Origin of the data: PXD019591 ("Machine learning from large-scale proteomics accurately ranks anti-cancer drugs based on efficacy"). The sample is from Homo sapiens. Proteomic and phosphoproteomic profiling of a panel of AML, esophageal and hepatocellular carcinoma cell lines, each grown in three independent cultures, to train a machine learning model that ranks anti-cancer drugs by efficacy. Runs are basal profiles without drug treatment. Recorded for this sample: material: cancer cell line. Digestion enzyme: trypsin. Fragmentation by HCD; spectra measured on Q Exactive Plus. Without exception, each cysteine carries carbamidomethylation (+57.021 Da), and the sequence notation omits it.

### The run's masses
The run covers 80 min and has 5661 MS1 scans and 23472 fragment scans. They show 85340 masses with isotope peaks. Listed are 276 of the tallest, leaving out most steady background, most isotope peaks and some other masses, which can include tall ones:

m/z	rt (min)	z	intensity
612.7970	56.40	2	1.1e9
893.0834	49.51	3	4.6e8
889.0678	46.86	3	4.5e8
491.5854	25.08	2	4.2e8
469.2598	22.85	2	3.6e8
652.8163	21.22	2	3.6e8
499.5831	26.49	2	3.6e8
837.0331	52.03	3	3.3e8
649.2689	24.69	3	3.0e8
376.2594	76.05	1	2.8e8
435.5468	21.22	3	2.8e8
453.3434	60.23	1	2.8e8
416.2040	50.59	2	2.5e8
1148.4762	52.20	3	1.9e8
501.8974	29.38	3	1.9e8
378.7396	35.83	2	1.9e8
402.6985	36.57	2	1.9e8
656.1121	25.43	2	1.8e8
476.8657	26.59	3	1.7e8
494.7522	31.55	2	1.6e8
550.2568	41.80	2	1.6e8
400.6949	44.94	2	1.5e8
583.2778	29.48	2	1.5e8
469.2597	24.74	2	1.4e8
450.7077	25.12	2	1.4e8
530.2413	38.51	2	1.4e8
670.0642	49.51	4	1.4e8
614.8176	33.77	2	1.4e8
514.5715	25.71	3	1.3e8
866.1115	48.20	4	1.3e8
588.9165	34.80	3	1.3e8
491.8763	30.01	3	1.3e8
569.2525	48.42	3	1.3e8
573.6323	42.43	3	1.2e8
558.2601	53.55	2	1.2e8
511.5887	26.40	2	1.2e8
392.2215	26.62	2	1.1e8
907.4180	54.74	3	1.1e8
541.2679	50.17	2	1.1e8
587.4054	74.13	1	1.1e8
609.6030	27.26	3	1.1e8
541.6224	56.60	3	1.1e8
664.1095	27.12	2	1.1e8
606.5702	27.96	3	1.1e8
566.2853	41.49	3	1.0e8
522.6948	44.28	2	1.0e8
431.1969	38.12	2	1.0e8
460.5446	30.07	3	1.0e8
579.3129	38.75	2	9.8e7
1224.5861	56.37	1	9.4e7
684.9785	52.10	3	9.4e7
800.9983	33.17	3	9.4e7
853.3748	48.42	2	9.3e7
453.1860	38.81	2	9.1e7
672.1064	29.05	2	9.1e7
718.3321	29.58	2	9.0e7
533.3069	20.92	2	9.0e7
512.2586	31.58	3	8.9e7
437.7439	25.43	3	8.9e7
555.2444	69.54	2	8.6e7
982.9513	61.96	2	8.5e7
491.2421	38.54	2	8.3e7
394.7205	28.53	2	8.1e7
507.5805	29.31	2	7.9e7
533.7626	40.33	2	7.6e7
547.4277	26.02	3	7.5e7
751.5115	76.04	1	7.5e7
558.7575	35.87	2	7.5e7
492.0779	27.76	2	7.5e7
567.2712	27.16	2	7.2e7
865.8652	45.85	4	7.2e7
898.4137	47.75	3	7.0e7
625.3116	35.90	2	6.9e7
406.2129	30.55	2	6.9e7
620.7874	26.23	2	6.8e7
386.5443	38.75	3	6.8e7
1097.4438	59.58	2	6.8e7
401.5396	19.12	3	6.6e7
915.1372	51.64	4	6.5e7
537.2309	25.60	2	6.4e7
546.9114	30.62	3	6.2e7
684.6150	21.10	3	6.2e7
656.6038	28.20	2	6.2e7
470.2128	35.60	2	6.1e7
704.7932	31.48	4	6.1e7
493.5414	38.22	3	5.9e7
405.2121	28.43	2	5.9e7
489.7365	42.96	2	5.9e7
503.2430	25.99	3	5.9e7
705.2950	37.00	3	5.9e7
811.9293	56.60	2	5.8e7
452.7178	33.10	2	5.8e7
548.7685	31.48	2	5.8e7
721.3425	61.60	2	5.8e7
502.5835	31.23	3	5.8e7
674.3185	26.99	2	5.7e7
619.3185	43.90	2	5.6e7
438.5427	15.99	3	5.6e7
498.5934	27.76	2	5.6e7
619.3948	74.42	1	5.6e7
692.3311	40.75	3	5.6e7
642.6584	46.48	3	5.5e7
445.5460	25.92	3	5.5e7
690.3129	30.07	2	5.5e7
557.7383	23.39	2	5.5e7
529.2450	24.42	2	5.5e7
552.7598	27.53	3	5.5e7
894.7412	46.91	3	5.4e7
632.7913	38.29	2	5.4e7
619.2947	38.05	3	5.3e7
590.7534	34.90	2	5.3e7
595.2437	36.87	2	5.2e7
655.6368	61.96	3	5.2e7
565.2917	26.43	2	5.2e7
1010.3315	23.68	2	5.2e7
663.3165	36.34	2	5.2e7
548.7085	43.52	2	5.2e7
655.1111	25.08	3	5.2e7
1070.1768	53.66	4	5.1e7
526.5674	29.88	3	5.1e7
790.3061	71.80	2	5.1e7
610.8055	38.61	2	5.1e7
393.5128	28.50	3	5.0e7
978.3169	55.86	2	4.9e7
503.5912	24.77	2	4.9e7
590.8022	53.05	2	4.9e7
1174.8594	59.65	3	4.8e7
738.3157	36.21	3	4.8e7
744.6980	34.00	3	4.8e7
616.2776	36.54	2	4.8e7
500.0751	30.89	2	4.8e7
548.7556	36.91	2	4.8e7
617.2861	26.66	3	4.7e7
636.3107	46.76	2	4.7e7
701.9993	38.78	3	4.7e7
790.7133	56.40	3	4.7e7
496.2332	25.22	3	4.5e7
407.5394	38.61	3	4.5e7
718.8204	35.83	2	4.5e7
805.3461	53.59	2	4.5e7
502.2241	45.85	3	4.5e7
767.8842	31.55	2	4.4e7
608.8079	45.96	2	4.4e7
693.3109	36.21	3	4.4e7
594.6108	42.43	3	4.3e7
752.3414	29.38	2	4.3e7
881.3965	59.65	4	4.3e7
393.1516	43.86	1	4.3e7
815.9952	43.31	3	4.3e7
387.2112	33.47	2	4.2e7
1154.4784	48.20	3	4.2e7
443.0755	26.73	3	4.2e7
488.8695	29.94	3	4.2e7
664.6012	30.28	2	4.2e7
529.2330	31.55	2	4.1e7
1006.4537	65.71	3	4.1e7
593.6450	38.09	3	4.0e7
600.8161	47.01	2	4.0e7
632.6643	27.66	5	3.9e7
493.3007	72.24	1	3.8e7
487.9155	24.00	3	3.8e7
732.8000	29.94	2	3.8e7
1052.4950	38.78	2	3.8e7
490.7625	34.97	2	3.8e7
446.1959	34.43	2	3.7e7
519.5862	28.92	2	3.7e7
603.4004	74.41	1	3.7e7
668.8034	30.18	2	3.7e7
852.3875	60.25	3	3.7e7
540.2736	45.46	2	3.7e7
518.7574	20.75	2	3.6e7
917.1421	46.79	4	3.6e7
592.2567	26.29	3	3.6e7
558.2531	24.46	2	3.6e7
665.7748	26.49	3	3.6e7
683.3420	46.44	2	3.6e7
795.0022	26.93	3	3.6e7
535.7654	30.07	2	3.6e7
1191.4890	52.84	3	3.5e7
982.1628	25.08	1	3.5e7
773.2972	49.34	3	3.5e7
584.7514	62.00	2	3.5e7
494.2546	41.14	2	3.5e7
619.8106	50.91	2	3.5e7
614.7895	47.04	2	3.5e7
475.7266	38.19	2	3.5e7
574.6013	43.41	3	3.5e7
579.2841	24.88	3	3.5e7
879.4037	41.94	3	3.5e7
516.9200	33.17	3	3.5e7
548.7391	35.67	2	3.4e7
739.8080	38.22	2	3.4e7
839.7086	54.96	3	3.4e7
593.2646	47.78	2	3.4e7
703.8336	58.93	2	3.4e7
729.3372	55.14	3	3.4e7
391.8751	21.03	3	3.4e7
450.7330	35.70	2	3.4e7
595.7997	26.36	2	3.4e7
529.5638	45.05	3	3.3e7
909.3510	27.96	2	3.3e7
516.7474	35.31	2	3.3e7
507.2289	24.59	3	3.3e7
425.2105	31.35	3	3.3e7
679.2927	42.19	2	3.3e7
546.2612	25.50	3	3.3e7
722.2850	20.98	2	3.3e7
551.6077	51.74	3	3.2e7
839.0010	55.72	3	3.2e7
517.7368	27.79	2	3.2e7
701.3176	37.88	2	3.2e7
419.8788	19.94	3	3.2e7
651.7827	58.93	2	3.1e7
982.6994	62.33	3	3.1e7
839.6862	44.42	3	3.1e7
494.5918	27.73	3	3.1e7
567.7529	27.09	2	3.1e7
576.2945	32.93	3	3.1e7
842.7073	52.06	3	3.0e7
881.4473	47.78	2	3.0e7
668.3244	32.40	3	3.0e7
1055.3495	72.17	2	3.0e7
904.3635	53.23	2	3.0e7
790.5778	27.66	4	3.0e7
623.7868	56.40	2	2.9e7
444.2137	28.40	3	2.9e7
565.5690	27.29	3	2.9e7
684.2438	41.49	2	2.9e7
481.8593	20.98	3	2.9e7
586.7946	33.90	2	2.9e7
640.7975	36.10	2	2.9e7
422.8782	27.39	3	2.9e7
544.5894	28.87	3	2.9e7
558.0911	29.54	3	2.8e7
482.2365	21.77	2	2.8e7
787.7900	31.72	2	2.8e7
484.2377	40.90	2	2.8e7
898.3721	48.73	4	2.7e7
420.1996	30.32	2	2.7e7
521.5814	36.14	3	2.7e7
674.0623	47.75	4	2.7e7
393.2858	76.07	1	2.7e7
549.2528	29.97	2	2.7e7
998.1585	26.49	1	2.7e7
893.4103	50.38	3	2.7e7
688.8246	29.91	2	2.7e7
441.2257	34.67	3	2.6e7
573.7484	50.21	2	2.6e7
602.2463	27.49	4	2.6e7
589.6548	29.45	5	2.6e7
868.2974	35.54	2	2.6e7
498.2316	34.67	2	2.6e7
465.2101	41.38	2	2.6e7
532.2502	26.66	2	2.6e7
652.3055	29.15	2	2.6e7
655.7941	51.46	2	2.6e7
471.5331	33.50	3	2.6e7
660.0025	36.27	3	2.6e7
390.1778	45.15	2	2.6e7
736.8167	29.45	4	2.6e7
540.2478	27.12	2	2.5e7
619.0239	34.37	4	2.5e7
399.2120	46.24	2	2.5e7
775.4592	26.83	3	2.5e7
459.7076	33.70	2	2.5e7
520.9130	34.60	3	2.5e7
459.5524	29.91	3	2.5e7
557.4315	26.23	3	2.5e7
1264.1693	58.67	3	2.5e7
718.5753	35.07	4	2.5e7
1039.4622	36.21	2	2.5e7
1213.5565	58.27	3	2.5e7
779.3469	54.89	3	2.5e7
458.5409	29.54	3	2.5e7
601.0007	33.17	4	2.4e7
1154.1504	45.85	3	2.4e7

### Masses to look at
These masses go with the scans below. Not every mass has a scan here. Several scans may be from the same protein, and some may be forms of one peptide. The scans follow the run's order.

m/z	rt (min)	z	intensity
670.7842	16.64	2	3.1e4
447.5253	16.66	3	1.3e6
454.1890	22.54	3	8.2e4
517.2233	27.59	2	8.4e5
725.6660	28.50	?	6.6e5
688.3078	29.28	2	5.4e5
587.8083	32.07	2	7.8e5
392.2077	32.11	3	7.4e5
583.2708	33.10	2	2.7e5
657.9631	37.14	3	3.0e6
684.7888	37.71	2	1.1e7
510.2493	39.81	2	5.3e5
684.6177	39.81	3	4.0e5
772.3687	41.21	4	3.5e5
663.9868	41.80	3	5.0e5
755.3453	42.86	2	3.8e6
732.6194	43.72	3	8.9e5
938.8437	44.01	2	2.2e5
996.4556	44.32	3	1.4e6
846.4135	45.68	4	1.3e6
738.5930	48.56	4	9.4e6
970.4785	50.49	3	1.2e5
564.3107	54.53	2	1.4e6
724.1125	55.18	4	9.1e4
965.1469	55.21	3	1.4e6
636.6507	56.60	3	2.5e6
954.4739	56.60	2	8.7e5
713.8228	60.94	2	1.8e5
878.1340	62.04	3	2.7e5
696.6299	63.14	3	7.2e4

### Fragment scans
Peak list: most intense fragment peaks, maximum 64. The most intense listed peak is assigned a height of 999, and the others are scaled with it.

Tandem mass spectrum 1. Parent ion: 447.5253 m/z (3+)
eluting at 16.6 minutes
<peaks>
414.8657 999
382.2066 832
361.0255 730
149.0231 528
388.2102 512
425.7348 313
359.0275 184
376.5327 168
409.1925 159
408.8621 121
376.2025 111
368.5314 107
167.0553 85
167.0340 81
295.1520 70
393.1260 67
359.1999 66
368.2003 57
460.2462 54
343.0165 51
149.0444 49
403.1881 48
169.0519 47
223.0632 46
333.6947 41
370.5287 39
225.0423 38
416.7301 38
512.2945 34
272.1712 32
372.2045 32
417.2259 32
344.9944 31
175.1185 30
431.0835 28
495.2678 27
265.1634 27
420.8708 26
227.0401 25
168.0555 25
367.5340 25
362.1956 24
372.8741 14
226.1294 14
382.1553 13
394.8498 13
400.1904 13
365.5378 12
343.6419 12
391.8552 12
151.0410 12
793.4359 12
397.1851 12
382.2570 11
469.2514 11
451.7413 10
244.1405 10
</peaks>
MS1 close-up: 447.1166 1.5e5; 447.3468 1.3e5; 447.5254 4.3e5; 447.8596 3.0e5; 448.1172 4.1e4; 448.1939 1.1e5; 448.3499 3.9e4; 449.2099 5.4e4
Call: S(ph)RS(ph)PSHTRPR
Certainty: 95%
Other candidates: none found
Annotated peaks: 414.87: p-98^3, 425.73: y7^2, 393.13: b3-98, 368.20: y6-18^2, 460.25: y8-98^2, 333.69: y5^2, 416.73: y7-18^2, 512.29: y4-17, 272.17: y2, 417.23: y7-17^2, 175.12: y1, 265.16: y4^2, 226.13: b2-98

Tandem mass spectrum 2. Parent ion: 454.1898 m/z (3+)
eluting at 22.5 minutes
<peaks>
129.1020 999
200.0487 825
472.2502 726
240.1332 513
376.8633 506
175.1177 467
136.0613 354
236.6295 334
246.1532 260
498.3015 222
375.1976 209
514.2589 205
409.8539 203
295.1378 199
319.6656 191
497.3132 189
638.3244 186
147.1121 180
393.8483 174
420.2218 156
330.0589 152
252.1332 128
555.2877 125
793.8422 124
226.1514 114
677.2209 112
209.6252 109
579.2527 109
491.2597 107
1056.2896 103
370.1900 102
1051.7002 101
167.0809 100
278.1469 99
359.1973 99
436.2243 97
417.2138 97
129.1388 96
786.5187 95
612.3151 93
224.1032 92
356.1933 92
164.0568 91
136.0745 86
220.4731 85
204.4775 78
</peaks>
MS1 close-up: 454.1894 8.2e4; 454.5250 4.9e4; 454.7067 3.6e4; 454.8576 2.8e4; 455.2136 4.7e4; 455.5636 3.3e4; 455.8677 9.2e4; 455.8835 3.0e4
Call: EKTPAT(ph)T(ph)PEAR
Certainty: 50%
Other candidates: EKT(ph)PATT(ph)PEAR, probability 45%
Annotated peaks, taking the likeliest candidate: 472.25: y4, 240.13: b2-18, 175.12: y1, 236.63: y4^2, 246.15: y2, 375.20: y3, 555.29: y5-98, 278.15: y5-98^2, 359.20: b3

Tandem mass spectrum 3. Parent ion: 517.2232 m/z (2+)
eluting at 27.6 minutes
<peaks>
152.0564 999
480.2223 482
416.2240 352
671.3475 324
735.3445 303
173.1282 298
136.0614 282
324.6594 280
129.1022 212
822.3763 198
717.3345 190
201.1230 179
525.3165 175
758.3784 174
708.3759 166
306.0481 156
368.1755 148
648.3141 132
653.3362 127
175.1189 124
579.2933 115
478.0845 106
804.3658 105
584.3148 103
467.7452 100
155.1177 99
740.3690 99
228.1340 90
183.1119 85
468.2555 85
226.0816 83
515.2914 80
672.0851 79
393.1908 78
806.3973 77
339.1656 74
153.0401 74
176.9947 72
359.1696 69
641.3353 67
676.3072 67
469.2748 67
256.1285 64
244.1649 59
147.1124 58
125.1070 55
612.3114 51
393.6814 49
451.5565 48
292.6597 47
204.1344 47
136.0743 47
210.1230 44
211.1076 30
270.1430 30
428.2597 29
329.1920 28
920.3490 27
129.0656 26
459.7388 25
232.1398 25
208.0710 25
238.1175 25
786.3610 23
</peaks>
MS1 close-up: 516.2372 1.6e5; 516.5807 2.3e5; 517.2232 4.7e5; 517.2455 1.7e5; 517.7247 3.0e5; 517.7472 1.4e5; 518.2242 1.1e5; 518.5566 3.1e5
Call: LSSS(ph)VSAM(ox)R
Certainty: 98%
Other candidates: none found
Annotated peaks: 480.22: y4, 416.22: y4-64, 735.34: y7-98, 173.13: a2, 324.66: y6-98^2, 822.38: y8-98, 201.12: b2, 368.18: y7-98^2, 648.31: y6-98, 175.12: y1, 579.29: y5, 183.11: b2-18, 515.29: y5-64, 393.19: y3, 270.14: b3-18, 329.19: y3-64, 920.35: y8

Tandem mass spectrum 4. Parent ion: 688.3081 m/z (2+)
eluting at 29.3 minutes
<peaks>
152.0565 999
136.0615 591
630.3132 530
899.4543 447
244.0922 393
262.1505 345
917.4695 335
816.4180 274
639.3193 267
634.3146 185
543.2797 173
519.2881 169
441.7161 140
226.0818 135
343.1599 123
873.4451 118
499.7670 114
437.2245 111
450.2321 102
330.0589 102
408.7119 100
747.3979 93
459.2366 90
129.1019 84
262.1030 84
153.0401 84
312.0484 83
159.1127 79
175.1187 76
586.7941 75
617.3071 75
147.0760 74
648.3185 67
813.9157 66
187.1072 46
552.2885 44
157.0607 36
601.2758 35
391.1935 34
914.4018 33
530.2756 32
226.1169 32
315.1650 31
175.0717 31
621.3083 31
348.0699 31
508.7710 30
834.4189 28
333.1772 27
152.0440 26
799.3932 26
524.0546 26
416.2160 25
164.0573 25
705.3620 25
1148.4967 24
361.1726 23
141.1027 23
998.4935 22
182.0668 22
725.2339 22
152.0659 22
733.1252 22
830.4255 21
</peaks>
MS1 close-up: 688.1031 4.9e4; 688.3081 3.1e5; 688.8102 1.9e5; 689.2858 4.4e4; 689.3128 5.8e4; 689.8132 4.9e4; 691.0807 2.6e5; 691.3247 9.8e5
Call: SSSVTS(ph)IDKESR
Certainty: 98%
Other candidates: none found
Annotated peaks: 244.09: b3-18, 262.15: y2, 917.47: y8-98, 816.42: y7-98, 639.32: p-98^2, 634.31: y5, 519.29: y4, 343.16: b4-18, 408.71: y7-98^2, 747.40: y6, 459.24: y8-98^2, 262.10: b3, 175.12: y1, 147.08: a2, 552.29: y10-98^2, 157.06: b2-18, 601.28: y10^2, 391.19: y3, 914.40: y7, 175.07: b2, 508.77: y9-98^2, 333.18: a4, 361.17: b4

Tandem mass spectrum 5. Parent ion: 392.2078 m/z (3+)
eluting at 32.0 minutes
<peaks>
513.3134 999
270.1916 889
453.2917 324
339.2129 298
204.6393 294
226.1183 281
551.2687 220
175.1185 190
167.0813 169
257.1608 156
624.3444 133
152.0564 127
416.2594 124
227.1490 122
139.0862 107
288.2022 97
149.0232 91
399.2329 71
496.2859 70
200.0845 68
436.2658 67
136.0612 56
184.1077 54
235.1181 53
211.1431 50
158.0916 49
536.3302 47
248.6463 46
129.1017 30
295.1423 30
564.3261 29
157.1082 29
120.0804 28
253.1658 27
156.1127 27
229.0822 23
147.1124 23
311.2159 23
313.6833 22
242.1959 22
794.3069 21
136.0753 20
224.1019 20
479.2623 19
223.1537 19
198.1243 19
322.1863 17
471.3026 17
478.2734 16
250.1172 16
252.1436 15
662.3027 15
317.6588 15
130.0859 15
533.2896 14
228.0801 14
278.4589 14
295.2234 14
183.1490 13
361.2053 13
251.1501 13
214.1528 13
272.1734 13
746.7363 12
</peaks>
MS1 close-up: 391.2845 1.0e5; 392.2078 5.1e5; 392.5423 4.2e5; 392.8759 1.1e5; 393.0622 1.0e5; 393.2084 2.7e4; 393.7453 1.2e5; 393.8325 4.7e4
Call: RLS(ph)PQPQIR
Certainty: 99%
Other candidates: none found
Annotated peaks: 513.31: y4, 270.19: b2, 339.21: b3-98, 226.12: int PQ, 175.12: y1, 257.16: y4^2, 624.34: y5-17, 416.26: y3, 288.20: y2, 399.23: y3-17, 496.29: y4-17, 436.27: b4-98, 158.09: y1-17, 248.65: y4-17^2, 564.33: b5-98, 157.11: y1-18, 253.17: b2-17, 242.20: a2, 198.12: int PQ-28, 662.30: b5, 361.21: y6-17^2

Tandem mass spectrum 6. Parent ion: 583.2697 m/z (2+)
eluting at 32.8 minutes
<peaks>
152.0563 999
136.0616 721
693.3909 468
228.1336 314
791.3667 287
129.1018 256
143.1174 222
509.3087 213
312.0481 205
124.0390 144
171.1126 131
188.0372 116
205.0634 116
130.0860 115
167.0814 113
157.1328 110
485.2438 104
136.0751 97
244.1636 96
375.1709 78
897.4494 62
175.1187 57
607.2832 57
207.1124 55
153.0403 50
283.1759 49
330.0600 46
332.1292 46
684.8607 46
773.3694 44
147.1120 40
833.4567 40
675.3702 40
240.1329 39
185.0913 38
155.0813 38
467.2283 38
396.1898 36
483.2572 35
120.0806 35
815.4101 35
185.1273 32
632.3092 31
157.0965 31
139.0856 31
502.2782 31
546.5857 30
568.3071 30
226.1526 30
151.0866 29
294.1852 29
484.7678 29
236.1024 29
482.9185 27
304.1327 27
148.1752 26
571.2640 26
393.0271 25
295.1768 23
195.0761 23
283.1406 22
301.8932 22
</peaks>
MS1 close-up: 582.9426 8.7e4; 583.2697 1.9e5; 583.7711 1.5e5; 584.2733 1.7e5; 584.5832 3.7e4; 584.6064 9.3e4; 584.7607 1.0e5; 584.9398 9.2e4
Call: AVGM(ox)PSPVS(ph)PK
Certainty: 99%
Other candidates: none found
Annotated peaks: 693.39: y7-98, 228.13: b3, 791.37: y7, 129.10: y1-18, 143.12: a2, 509.31: y5-98, 171.11: b2, 130.09: y1-17, 244.16: y2, 375.17: b4, 897.45: y9-98, 607.28: y5, 332.13: int M(ox)PS, 147.11: y1, 396.19: y7^2, 226.15: y2-18, 304.13: int VGM(ox)

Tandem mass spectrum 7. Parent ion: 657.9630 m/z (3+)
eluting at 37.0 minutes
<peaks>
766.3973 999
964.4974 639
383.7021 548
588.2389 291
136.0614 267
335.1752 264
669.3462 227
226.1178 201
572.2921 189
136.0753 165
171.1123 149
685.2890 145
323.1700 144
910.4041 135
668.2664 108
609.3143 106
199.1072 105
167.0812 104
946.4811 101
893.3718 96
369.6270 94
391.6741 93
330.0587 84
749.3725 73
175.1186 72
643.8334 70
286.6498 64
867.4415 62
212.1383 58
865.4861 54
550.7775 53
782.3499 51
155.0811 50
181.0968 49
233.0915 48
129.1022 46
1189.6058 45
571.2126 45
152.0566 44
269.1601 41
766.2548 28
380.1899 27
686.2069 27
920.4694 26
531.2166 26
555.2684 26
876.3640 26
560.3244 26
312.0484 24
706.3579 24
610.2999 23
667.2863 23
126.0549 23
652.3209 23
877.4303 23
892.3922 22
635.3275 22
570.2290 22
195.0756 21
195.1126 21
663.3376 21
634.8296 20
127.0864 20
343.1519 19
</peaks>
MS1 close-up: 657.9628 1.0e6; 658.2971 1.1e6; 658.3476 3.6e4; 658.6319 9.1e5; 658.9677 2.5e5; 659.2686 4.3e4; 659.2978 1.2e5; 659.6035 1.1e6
Call: YS(ph)PSNGPPQPTPPPHYR
Certainty: 90%
Other candidates: YSPS(ph)NGPPQPTPPPHYR, probability 10%
Annotated peaks, taking the likeliest candidate: 766.40: y6, 964.50: y8, 383.70: y6^2, 588.24: b6-98, 335.18: y5^2, 669.35: y5, 226.12: int PQ, 572.29: y4, 136.08: immonium Y, 171.11: int PT-28, 685.29: b7-98, 323.17: int PPQ, 910.40: b9-98, 199.11: int PT, 946.48: y8-18, 749.37: y6-17, 175.12: y1, 643.83: y11^2, 286.65: y4^2, 867.44: y7, 782.35: b8-98, 155.08: int GP, 181.10: int PT-18, 233.09: b2-98, 1189.61: y10, 380.19: int GPPQ, 531.22: b5-98, 555.27: y4-17, 652.32: y5-17, 635.33: y11-18^2 iso1, 195.11: int PP, 663.34: y12-18^2, 634.83: y11-18^2, 127.09: int GP-28

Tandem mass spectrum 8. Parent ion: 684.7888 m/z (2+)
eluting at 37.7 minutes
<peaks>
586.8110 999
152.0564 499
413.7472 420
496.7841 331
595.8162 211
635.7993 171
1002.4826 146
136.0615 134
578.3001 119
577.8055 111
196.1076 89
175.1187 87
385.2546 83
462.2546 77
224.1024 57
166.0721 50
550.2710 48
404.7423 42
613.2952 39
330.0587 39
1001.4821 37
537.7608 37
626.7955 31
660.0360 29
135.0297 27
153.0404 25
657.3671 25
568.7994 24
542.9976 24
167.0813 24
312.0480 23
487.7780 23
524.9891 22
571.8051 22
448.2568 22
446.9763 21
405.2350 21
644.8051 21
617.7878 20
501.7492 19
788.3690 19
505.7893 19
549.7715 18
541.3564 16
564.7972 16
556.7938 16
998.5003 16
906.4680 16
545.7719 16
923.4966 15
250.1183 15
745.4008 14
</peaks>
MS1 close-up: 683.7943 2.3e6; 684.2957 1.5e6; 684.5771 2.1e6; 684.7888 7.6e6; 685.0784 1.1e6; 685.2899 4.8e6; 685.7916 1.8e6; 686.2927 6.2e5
Call: (pyro)-QS(ph)PS(ph)PSTRPIR
Certainty: 40%
Other candidates: (pyro)-QS(ph)PSPS(ph)TRPIR, probability 35%; (pyro)-QS(ph)PSPST(ph)RPIR, probability 20%
Annotated peaks, taking the likeliest candidate: 413.75: y7^2, 496.78: y9-98^2, 635.80: p-98^2, 175.12: y1, 385.25: y3, 404.74: y7-18^2, 448.26: y8-98^2, 405.24: y7-17^2, 541.36: y4, 545.77: y9^2

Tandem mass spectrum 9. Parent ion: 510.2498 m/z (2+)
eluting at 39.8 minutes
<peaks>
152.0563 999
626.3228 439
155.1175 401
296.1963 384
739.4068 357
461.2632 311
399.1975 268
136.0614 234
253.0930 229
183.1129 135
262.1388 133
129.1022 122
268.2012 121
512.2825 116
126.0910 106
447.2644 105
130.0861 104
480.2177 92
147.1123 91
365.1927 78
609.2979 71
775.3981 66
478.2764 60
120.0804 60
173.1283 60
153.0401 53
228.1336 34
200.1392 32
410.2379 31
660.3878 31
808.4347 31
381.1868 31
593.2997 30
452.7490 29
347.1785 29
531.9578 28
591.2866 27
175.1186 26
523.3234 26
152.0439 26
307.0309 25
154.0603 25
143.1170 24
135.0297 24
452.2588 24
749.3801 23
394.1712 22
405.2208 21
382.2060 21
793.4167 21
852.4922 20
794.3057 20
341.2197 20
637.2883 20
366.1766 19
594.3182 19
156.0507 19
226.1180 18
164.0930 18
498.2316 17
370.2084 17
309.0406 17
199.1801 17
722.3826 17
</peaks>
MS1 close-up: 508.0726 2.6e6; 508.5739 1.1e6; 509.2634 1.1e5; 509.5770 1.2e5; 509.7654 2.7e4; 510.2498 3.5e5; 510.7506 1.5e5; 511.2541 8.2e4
Call: S(ph)LLNIHDK
Certainty: 99%
Other candidates: none found
Annotated peaks: 626.32: y5, 296.20: b3-98, 739.41: y6, 461.26: p-98^2, 399.20: y3, 253.09: a2, 183.11: b2-98, 262.14: y2, 129.10: y1-18, 512.28: y4, 130.09: y1-17, 480.22: int NIHD, 147.11: y1, 365.19: int NIH, 609.30: y5-17, 478.28: int LNIH, 228.13: int LN, 200.14: int LN-28, 410.24: b4-98, 381.19: y3-18, 523.32: b5-98, 394.17: b3, 852.49: y7, 341.22: int LLN, 366.18: a3, 370.21: y6^2, 722.38: y6-17

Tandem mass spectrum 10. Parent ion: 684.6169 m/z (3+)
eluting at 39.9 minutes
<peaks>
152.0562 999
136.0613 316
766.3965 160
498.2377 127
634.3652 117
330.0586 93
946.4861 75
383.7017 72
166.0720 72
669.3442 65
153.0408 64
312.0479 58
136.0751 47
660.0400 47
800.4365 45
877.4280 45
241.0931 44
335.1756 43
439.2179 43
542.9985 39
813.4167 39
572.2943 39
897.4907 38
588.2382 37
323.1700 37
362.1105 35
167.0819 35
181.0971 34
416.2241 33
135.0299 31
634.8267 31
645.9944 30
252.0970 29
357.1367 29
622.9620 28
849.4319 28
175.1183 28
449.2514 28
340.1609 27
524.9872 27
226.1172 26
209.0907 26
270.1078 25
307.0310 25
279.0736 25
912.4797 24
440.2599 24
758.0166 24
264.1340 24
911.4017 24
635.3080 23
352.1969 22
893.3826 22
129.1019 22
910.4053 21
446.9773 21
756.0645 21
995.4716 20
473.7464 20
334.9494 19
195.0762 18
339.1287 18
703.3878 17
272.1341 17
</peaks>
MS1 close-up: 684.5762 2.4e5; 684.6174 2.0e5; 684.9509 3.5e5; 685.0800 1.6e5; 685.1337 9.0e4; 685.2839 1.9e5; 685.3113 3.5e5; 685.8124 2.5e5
Relative to scan 7, the neutral mass is about 79.96 Da heavier. Recurring here: scan 7's y1, y4, y5, y5^2, y6 and y6^2.
Call: YS(ph)PSNGPPQPT(ph)PPPHYR
Certainty: 75%
Other candidates: YSPS(ph)NGPPQPT(ph)PPPHYR, probability 10%
Annotated peaks, taking the likeliest candidate: 766.40: y6, 946.49: y8-98, 383.70: y6^2, 669.34: y5, 136.08: immonium Y, 335.18: y5^2, 572.29: y4, 588.24: b6-98, 634.83: y11-98^2, 849.43: y7-98, 175.12: y1, 911.40: b9-98 iso1, 910.41: b9-98, 473.75: y8-98^2

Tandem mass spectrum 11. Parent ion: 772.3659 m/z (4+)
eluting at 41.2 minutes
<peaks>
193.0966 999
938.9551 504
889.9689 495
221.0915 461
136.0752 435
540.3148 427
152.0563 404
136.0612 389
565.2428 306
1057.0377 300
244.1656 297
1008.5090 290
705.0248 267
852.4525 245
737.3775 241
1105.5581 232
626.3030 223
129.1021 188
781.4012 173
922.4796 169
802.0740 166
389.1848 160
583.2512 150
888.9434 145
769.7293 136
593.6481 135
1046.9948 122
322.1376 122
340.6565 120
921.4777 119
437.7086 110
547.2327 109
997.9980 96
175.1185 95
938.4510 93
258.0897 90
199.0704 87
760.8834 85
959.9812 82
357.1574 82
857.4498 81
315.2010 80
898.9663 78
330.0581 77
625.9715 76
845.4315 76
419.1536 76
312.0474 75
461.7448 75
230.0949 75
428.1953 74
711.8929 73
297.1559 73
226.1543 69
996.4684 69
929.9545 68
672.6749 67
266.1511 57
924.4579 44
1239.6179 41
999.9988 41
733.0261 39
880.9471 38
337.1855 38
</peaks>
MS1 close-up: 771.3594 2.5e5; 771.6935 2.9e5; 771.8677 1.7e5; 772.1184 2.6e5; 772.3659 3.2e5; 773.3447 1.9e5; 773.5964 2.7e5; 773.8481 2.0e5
Call: ST(ph)PPSMPPPPPAASQGATRPPSFTPHTHR picked at isotope +2
Certainty: 45%
Other candidates: S(ph)TPPSMPPPPPAASQGATRPPSFTPHTHR picked at isotope +2, probability 30%; STPPS(ph)MPPPPPAASQGATRPPSFTPHTHR picked at isotope +2, probability 15%
Annotated peaks, taking the likeliest candidate: 1057.04: y20^2, 1008.51: y19^2, 705.02: y20^3, 737.38: y21^3, 1105.56: y21^2, 781.40: y14^2, 802.07: y23^3, 583.25: b6-98, 888.94: y16^2, 769.73: y22^3, 175.12: y1, 959.98: y18^2, 845.43: y15^2, 672.67: y19^3, 266.15: int PPA, 924.46: y17^2, 1000.00: y19-17^2, 337.19: int PPAA

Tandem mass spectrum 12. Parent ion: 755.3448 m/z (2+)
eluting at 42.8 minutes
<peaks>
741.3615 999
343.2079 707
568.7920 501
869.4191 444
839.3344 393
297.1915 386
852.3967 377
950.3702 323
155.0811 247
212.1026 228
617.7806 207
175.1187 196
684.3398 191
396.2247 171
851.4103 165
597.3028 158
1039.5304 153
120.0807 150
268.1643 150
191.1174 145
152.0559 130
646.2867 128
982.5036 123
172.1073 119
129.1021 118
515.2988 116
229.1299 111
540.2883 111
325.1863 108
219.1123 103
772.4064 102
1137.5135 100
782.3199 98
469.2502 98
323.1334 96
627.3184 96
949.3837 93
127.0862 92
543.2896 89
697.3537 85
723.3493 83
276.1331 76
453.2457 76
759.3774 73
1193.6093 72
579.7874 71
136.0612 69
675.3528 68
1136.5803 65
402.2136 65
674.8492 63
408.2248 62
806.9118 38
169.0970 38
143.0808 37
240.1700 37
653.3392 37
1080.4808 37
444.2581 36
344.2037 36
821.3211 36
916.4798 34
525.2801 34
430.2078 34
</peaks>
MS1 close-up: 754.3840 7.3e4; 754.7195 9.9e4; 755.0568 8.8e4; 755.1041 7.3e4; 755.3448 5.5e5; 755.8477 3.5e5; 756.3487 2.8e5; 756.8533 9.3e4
Call: AFGPGLQGGSAGS(ph)PAR
Certainty: 99%
Other candidates: none found
Annotated peaks: 741.36: y9-98, 343.21: y3, 568.79: y13-98^2, 869.42: y10-98, 839.33: y9, 950.37: y10-17, 155.08: int GP, 212.10: int GPG, 617.78: y13^2, 175.12: y1, 684.34: y8-98, 396.22: int PGLQ, 597.30: y14-98^2, 1039.53: y12-98, 120.08: immonium F, 268.16: int PGL, 191.12: a2, 646.29: y14^2, 982.50: y11-98, 515.30: a6, 229.13: y2-17, 540.29: y6-98, 325.19: int GPGL, 219.11: b2, 782.32: y8, 469.25: y5-98, 627.32: y7-98, 949.38: y10-18, 127.09: int GP-28, 543.29: b6, 276.13: b3, 453.25: int PGLQG, 1193.61: y14-98, 1136.58: y13-98, 402.21: a5, 169.10: int PA, 653.34: b7-18, 1080.48: y11, 821.32: y9-18, 525.28: b6-18, 430.21: b5

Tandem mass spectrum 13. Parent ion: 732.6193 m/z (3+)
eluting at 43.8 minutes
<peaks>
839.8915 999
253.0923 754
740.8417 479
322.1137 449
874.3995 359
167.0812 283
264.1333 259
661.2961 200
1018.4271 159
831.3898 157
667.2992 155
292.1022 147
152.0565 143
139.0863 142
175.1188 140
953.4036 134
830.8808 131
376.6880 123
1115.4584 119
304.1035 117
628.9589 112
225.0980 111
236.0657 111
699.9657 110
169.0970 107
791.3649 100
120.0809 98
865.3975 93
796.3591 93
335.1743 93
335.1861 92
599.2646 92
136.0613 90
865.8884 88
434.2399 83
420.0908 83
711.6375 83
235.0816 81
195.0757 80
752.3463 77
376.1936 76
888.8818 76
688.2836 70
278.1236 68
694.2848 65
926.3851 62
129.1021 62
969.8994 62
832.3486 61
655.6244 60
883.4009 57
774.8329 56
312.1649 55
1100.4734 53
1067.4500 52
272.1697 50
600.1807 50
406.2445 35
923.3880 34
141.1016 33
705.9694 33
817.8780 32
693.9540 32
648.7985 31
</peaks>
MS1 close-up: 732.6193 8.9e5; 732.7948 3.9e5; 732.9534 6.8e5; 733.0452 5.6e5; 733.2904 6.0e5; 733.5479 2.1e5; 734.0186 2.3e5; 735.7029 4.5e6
Call: DHS(ph)PTPSVFNS(ph)DEERYR
Certainty: 98%
Other candidates: none found
Annotated peaks: 839.89: y14-98^2, 253.09: b2, 740.84: y12-98^2, 322.11: b3-98, 175.12: y1, 376.69: y5^2, 225.10: a2, 699.97: p-98^3, 791.36: y13-98^2, 120.08: immonium F, 599.26: y9-98^2, 420.09: b3, 235.08: b2-18, 888.88: y14^2, 312.16: y4^2, 600.18: b5-18, 923.39: y15-98^2, 648.80: y10-98^2

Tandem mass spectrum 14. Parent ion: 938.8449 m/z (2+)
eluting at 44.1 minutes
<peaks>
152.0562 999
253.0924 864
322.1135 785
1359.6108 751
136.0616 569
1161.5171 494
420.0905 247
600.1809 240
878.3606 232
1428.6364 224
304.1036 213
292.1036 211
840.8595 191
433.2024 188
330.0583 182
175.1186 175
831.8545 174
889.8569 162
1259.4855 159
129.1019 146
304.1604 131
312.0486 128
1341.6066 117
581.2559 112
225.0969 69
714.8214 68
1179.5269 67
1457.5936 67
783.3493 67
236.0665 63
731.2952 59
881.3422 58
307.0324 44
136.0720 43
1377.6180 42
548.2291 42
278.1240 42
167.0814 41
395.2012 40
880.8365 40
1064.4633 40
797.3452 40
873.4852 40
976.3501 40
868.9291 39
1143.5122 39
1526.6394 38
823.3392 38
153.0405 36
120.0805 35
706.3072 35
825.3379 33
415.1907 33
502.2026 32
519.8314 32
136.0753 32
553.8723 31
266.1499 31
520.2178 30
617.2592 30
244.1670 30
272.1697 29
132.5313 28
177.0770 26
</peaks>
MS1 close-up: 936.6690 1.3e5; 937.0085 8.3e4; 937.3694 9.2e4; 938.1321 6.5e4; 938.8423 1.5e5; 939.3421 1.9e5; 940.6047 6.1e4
Relative to scan 13, this peptide measures about 319.16 Da lighter. Shared peaks include that scan's b2, b3 and y1.
Call: DHS(ph)PTPSVFNS(ph)DEER
Certainty: 99%
Other candidates: none found
Annotated peaks: 253.09: b2, 322.11: b3-98, 1359.61: y12-98, 1161.52: y10-98, 420.09: b3, 600.18: b5-18, 878.36: y7-98, 433.20: y3, 175.12: y1, 889.86: p-98^2, 1259.49: y10, 304.16: y2, 581.26: y10-98^2, 225.10: a2, 1457.59: y12, 731.30: y6-98, 548.23: y4, 120.08: immonium F, 415.19: y3-18, 520.22: b5-98

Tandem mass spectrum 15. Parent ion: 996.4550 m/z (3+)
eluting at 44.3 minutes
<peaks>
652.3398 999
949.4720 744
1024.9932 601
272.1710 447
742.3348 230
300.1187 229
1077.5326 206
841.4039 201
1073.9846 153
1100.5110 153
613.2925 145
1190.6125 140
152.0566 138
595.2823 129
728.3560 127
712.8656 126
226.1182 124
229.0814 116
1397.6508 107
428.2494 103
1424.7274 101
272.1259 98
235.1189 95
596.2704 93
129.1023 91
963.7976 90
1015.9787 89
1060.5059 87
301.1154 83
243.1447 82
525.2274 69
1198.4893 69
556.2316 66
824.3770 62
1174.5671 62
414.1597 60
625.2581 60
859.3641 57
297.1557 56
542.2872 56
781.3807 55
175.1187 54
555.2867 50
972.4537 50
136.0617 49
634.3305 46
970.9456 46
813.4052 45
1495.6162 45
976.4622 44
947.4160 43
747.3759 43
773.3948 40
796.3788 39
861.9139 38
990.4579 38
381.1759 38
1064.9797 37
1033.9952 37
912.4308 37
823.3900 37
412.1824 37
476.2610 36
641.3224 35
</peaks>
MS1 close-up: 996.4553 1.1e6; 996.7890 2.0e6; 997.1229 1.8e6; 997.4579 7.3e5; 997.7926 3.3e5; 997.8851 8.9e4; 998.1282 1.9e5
Call: (ac)-ADANKAEVPGATGGDS(ph)PHLQPAEPPGEPR
Certainty: 99%
Other candidates: none found
Annotated peaks: 652.34: y6, 949.47: y9, 1024.99: y21-98^2, 272.17: y2, 742.33: b7, 300.12: b3, 1077.53: y10, 841.40: b8, 1073.98: y21^2, 613.29: b6, 1190.61: y11, 595.28: b6-18, 712.87: y13^2, 226.12: int QP, 229.08: b2, 428.25: int KAEV, 1424.73: y13, 272.13: a3, 235.12: int PH, 596.27: b6-17, 963.80: p-98^3, 1060.51: y10-17, 301.12: int DAN, 243.14: int NK, 525.23: b5-17, 824.38: b8-17, 1174.57: y24-98^2, 414.16: b4, 297.16: int QPA, 781.38: y7, 175.12: y1, 555.29: y5, 634.33: y6-18, 813.41: a8, 976.46: y20-98^2, 747.38: y14-98^2, 861.91: y17-98^2, 990.46: p-18^3, 381.18: int EPPG, 1064.98: y21-18^2, 912.43: y18-98^2, 823.39: b8-18, 476.26: int PHLQ

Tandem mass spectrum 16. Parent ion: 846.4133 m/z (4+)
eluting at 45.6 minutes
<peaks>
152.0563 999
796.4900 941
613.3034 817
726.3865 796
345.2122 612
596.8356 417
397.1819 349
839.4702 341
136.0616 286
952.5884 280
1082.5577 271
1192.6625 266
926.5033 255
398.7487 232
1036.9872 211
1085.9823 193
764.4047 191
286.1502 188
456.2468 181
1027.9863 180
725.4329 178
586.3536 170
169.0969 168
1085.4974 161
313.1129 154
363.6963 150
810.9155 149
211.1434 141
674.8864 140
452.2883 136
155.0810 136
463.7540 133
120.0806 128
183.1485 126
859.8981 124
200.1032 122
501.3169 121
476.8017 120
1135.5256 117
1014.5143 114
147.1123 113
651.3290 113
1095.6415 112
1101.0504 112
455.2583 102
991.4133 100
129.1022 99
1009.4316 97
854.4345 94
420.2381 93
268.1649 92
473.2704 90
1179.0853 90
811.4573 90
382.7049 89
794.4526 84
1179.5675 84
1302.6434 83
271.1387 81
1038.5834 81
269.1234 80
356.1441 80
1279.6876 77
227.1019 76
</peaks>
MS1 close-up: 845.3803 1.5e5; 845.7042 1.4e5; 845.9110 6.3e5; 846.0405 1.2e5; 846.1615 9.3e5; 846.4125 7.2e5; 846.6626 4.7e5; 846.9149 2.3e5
Call: RGAAAADLLSSS(ph)PESQHGGTQSPGGGQPLLQPTK picked at isotope +2
Certainty: 60%
Other candidates: RGAAAADLLSS(ph)SPESQHGGTQSPGGGQPLLQPTK picked at isotope +2, probability 15%
Annotated peaks, taking the likeliest candidate: 796.49: y7, 613.30: b7, 726.39: b8, 345.21: y3, 596.84: y12^2, 397.18: int PGGGQ, 839.47: b9, 1082.56: b12-98, 1192.66: y12, 926.50: b10, 398.75: y7^2, 1085.98: b22-18^2, 456.25: y4-17, 586.35: y5, 363.70: b8^2, 211.14: int PL, 452.29: int QPLL, 155.08: int PG, 463.75: b10^2, 183.15: int PL-28, 200.10: int GAA, 147.11: y1, 1101.05: y22^2, 455.26: y4-18, 129.10: y1-18, 420.24: b9^2, 473.27: y4, 271.14: int GAAA, 1038.58: y10, 269.12: int PGGG, 1279.69: y13, 227.10: int PE

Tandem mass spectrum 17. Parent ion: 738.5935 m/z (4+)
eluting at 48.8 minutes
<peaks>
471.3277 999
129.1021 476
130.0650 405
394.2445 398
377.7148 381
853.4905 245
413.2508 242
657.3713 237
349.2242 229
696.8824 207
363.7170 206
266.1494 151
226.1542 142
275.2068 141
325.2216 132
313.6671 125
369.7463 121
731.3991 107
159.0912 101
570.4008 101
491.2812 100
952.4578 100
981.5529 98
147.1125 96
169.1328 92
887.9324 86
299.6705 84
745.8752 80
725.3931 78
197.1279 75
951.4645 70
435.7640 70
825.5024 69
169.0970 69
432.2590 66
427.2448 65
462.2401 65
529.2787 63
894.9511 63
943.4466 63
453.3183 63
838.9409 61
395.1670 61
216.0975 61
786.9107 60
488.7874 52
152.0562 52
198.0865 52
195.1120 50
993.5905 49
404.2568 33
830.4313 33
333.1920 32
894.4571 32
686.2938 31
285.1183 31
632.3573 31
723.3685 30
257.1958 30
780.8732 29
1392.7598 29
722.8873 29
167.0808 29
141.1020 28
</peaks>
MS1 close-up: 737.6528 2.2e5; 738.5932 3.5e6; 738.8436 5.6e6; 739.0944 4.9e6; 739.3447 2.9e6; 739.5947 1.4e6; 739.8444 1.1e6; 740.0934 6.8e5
Call: KPPAPPS(ph)PVQSQS(ph)PSTNWS(ph)PAVPVKK
Certainty: 75%
Other candidates: KPPAPPS(ph)PVQS(ph)QSPSTNWS(ph)PAVPVKK, probability 10%; KPPAPPS(ph)PVQSQS(ph)PS(ph)TNWSPAVPVKK, probability 5%
Annotated peaks, taking the likeliest candidate: 471.33: y4, 129.10: y1-18, 394.24: b4, 377.71: b8-98^2, 853.49: b9-98, 657.37: b7-98, 696.88: y13-98^2, 266.15: int PPA, 226.15: b2, 275.21: y2, 325.22: int PVK, 369.75: y7^2, 159.09: immonium W, 570.40: y5, 491.28: b10-98^2, 981.55: b10-98, 147.11: y1, 169.13: int PV-28, 887.93: y16-98^2, 745.88: y13^2, 197.13: int PV, 951.46: b9, 169.10: int PA, 427.24: b9-98^2, 453.32: y4-18, 216.10: int QS, 198.09: int QS-18, 195.11: int PP, 993.59: y9-98, 404.26: y8-98^2, 686.29: int PPS(ph)PVQ, 257.20: y2-18, 1392.76: y13-98, 141.10: int PA-28

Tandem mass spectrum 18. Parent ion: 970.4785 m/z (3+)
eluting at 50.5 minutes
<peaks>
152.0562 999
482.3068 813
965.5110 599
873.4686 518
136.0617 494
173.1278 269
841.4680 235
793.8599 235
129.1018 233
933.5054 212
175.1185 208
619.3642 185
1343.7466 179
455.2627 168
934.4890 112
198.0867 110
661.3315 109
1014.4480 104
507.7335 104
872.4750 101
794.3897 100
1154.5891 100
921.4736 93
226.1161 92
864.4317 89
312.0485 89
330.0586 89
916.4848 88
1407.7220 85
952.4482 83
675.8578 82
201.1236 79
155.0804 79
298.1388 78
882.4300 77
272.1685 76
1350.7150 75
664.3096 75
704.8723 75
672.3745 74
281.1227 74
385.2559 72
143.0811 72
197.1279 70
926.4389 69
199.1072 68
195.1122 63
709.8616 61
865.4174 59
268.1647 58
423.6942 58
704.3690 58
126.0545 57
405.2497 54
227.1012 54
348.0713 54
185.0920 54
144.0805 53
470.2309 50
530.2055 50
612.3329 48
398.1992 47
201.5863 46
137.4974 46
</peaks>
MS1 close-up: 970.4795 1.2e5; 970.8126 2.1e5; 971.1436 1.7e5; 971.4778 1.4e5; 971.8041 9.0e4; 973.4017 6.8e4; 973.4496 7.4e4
Call: TVQS(ph)PNSSVPSPGLAGPVTM(ox)TSVHPPIR
Certainty: 70%
Other candidates: TVQSPNSS(ph)VPSPGLAGPVTM(ox)TSVHPPIR, probability 5%; TVQSPNS(ph)SVPSPGLAGPVTM(ox)TSVHPPIR, probability 5%
Annotated peaks, taking the likeliest candidate: 482.31: y4, 965.51: y19^2, 873.47: y17^2, 173.13: a2, 841.47: y17-64^2, 933.51: y19-64^2, 175.12: y1, 619.36: y5, 1343.75: y13-64, 1154.59: y10, 226.12: int AGP, 1407.72: y13, 675.86: y12^2, 201.12: b2, 882.43: b9-98, 1350.72: y12, 704.87: y13^2 iso1, 672.37: y13-64^2, 385.26: y3, 268.16: int PGL, 704.37: y13^2, 398.20: b4-98

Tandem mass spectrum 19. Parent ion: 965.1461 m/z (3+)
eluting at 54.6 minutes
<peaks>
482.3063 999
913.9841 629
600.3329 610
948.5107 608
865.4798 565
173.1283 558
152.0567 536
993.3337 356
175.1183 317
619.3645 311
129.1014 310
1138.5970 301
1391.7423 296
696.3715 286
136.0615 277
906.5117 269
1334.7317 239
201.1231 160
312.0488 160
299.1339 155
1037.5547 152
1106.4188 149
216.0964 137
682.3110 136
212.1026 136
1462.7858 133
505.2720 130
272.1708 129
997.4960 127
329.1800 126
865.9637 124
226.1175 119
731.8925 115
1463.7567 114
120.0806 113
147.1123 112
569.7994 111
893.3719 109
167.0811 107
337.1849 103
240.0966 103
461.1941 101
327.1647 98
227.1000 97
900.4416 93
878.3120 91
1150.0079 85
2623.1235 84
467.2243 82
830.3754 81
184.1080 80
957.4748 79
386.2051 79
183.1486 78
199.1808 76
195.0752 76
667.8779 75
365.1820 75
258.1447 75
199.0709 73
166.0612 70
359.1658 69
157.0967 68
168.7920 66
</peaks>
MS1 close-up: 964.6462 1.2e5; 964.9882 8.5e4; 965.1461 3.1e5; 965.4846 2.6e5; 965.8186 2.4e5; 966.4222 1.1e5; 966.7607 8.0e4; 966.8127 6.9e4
Call: TVQSPNSSVPS(ph)PGLAGPVTMTSVHPPIR
Certainty: 98%
Other candidates: none found
Annotated peaks: 482.31: y4, 948.51: y19-98^2, 865.48: y17^2, 173.13: a2, 175.12: y1, 619.36: y5, 1138.60: y10, 1391.74: y13, 696.37: y13^2, 906.51: y8, 1334.73: y12, 201.12: b2, 299.13: int SPN, 1037.55: y9, 216.10: int QS, 212.10: int PN, 1462.79: y14, 997.50: b10, 329.18: b3, 226.12: int AGP, 731.89: y14^2, 569.80: y10^2, 900.44: b9, 184.11: int PN-28

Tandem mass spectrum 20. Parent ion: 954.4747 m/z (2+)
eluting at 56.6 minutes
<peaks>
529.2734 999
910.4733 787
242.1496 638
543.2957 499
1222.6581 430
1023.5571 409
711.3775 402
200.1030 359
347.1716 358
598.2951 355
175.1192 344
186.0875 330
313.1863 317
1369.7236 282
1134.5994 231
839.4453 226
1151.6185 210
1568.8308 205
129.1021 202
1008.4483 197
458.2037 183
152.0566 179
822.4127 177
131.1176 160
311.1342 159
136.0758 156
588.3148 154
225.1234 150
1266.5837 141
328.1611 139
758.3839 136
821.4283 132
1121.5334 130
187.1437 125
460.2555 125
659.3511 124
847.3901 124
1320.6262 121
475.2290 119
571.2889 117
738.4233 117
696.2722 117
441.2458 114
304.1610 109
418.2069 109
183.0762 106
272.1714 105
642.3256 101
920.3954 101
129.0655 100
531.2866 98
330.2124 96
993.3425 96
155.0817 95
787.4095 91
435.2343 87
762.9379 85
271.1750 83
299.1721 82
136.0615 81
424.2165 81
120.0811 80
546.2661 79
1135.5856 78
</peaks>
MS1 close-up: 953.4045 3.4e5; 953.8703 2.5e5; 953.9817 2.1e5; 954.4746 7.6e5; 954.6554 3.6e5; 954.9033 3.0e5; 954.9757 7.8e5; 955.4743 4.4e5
Call: IQAQFAQLAQLS(ph)PQER
Certainty: 99%
Other candidates: none found
Annotated peaks: 529.27: y4, 910.47: y8-98, 242.15: b2, 1222.66: y11-98, 1023.56: y9-98, 711.38: y6-98, 200.10: int QA, 347.17: int AQF, 598.30: y5-98, 175.12: y1, 313.19: b3, 1369.72: y12-98, 839.45: y7-98, 1151.62: y10-98, 1568.83: y14-98, 1008.45: y8, 588.31: b5, 225.12: b2-17, 328.16: int QAQ, 1121.53: y9, 460.26: int FAQL, 659.35: b6, 1320.63: y11, 475.23: int QAQF, 571.29: b5-17, 696.27: y5, 441.25: b4, 304.16: y2, 418.21: int AQFA, 642.33: b6-17, 920.40: y7-17, 787.41: b7, 424.22: b4-17, 120.08: immonium F

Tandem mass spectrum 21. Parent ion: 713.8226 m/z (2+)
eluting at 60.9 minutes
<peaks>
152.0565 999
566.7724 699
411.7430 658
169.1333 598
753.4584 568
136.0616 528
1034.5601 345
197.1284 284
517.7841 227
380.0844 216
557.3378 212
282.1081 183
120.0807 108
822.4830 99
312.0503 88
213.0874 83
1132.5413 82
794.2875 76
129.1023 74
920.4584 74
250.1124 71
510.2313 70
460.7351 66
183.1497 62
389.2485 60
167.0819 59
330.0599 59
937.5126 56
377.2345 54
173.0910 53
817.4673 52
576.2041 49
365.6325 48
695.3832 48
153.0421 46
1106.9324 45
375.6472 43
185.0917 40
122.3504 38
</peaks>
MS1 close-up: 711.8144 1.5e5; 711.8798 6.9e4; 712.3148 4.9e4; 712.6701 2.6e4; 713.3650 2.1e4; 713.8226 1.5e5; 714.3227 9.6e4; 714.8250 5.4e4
Call: none found

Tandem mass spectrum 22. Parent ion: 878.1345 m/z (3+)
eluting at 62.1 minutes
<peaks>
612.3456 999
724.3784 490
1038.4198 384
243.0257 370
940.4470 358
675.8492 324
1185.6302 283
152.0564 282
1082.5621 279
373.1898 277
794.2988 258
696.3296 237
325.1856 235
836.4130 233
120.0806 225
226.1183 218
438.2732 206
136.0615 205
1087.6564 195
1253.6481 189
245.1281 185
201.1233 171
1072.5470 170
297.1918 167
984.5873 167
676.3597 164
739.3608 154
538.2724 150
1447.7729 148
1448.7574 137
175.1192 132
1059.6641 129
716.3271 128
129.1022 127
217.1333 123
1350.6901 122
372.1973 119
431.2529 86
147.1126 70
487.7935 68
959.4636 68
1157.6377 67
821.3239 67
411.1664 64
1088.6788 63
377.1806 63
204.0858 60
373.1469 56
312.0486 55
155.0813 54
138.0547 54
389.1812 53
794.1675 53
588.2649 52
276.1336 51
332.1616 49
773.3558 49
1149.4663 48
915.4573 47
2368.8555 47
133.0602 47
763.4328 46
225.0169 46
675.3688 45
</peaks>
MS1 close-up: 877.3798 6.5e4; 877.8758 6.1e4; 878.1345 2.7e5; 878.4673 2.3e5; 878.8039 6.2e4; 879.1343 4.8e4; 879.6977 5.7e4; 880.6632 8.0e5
Call: SRQPS(ph)PLLLLPPPAGLTSDPGPSVR
Certainty: 90%
Other candidates: none found
Annotated peaks: 612.35: y6, 724.38: y15^2, 675.85: y14^2, 1185.63: b10, 1082.56: y21^2, 226.12: int PAG, 1087.66: b10-98, 1253.65: y13, 1072.55: b9, 538.27: b5-98, 1447.77: y15, 175.12: y1, 1350.69: y14, 372.20: b3, 431.25: b8-98^2, 487.79: b9-98^2, 959.46: b8, 1157.64: a10, 915.46: y9

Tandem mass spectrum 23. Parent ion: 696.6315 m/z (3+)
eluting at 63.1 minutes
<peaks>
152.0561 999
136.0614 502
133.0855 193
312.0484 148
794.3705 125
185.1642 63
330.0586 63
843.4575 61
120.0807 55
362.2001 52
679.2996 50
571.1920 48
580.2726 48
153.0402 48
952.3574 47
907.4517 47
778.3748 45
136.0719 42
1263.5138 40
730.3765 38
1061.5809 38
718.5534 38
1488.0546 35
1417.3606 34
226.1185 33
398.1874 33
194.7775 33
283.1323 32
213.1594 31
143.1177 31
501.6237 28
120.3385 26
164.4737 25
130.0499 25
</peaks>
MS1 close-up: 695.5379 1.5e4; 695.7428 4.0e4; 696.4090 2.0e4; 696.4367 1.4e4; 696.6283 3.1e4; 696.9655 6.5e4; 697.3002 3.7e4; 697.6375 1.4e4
Call: EANNCSS(ph)PAGILVDAM(ox)SQK
Certainty: 50%
Other candidates: EANNCS(ph)SPAGILVDAM(ox)SQK, probability 10%
Annotated peaks, taking the likeliest candidate: 794.37: y7, 843.46: y8-64, 362.20: y3, 571.19: b5-18, 580.27: y5, 907.45: y8, 730.38: y7-64

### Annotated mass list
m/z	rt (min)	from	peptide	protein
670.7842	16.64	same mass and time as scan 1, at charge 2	S(ph)RS(ph)PSHTRPR	SRRM1
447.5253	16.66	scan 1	S(ph)RS(ph)PSHTRPR	SRRM1
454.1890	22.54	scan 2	EKTPAT(ph)T(ph)PEAR (site uncertain)	THOC2
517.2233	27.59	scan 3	LSSS(ph)VSAM(ox)R	CLASP2
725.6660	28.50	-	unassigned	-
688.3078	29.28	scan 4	SSSVTS(ph)IDKESR	STXBP5
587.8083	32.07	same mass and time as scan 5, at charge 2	RLS(ph)PQPQIR	CCDC14
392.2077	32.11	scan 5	RLS(ph)PQPQIR	CCDC14
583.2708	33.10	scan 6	AVGM(ox)PSPVS(ph)PK	AFF4
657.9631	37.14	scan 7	YS(ph)PSNGPPQPTPPPHYR (site uncertain)	CBFA2T3
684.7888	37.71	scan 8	(pyro)-QS(ph)PS(ph)PSTRPIR (site uncertain)	SRRM1
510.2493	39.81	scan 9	S(ph)LLNIHDK	CCDC14
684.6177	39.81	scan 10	YS(ph)PSNGPPQPT(ph)PPPHYR (site uncertain)	CBFA2T3
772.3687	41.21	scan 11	ST(ph)PPSMPPPPPAASQGATRPPSFTPHTHR picked at isotope +2 (site uncertain)	CBFA2T3
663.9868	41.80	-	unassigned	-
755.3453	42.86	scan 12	AFGPGLQGGSAGS(ph)PAR	FLNA
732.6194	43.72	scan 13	DHS(ph)PTPSVFNS(ph)DEERYR	FIP1L1
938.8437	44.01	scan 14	DHS(ph)PTPSVFNS(ph)DEER	FIP1L1
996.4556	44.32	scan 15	(ac)-ADANKAEVPGATGGDS(ph)PHLQPAEPPGEPR	MYEF2
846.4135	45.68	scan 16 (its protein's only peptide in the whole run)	RGAAAADLLSSS(ph)PESQHGGTQSPGGGQPLLQPTK picked at isotope +2 (uncertain)	PTPN23, if the peptide is right (rests on one peptide)
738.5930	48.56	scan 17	KPPAPPS(ph)PVQSQS(ph)PSTNWS(ph)PAVPVKK (site uncertain)	SRRM1
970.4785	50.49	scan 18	TVQS(ph)PNSSVPSPGLAGPVTM(ox)TSVHPPIR (site uncertain)	TRIM24
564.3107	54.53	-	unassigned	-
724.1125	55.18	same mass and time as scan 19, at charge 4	TVQSPNSSVPS(ph)PGLAGPVTMTSVHPPIR	TRIM24
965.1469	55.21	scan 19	TVQSPNSSVPS(ph)PGLAGPVTMTSVHPPIR	TRIM24
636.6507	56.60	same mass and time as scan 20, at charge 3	IQAQFAQLAQLS(ph)PQER	STAT5A
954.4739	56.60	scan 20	IQAQFAQLAQLS(ph)PQER	STAT5A
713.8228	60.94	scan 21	unassigned	-
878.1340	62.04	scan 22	SRQPS(ph)PLLLLPPPAGLTSDPGPSVR	CIC
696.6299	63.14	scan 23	EANNCSS(ph)PAGILVDAM(ox)SQK (only a guess)	STAT5A, if the peptide is right

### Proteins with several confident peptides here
- Scans 1, 8 and 17: 3 peptides of Serine/arginine repetitive matrix protein 1 (SRRM1, Q8IYB3). These scans cover residues 290-299, 712-722 and 763-788 of its 904 residues.
- Scans 5 and 9: 2 peptides of Coiled-coil domain-containing protein 14 (CCDC14, Q49A88). These scans cover residues 670-677 and 796-804 of its 953 residues.
- Scans 7, 10 and 11: 2 peptides of Protein CBFA2T3 (CBFA2T3, O75081). These scans cover residues 75-103 and 327-343 of its 653 residues.
- Scans 13 and 14: 2 peptides of Pre-mRNA 3'-end-processing factor FIP1 (FIP1L1, Q6UN15). These scans cover residues 490-506 of its 594 residues.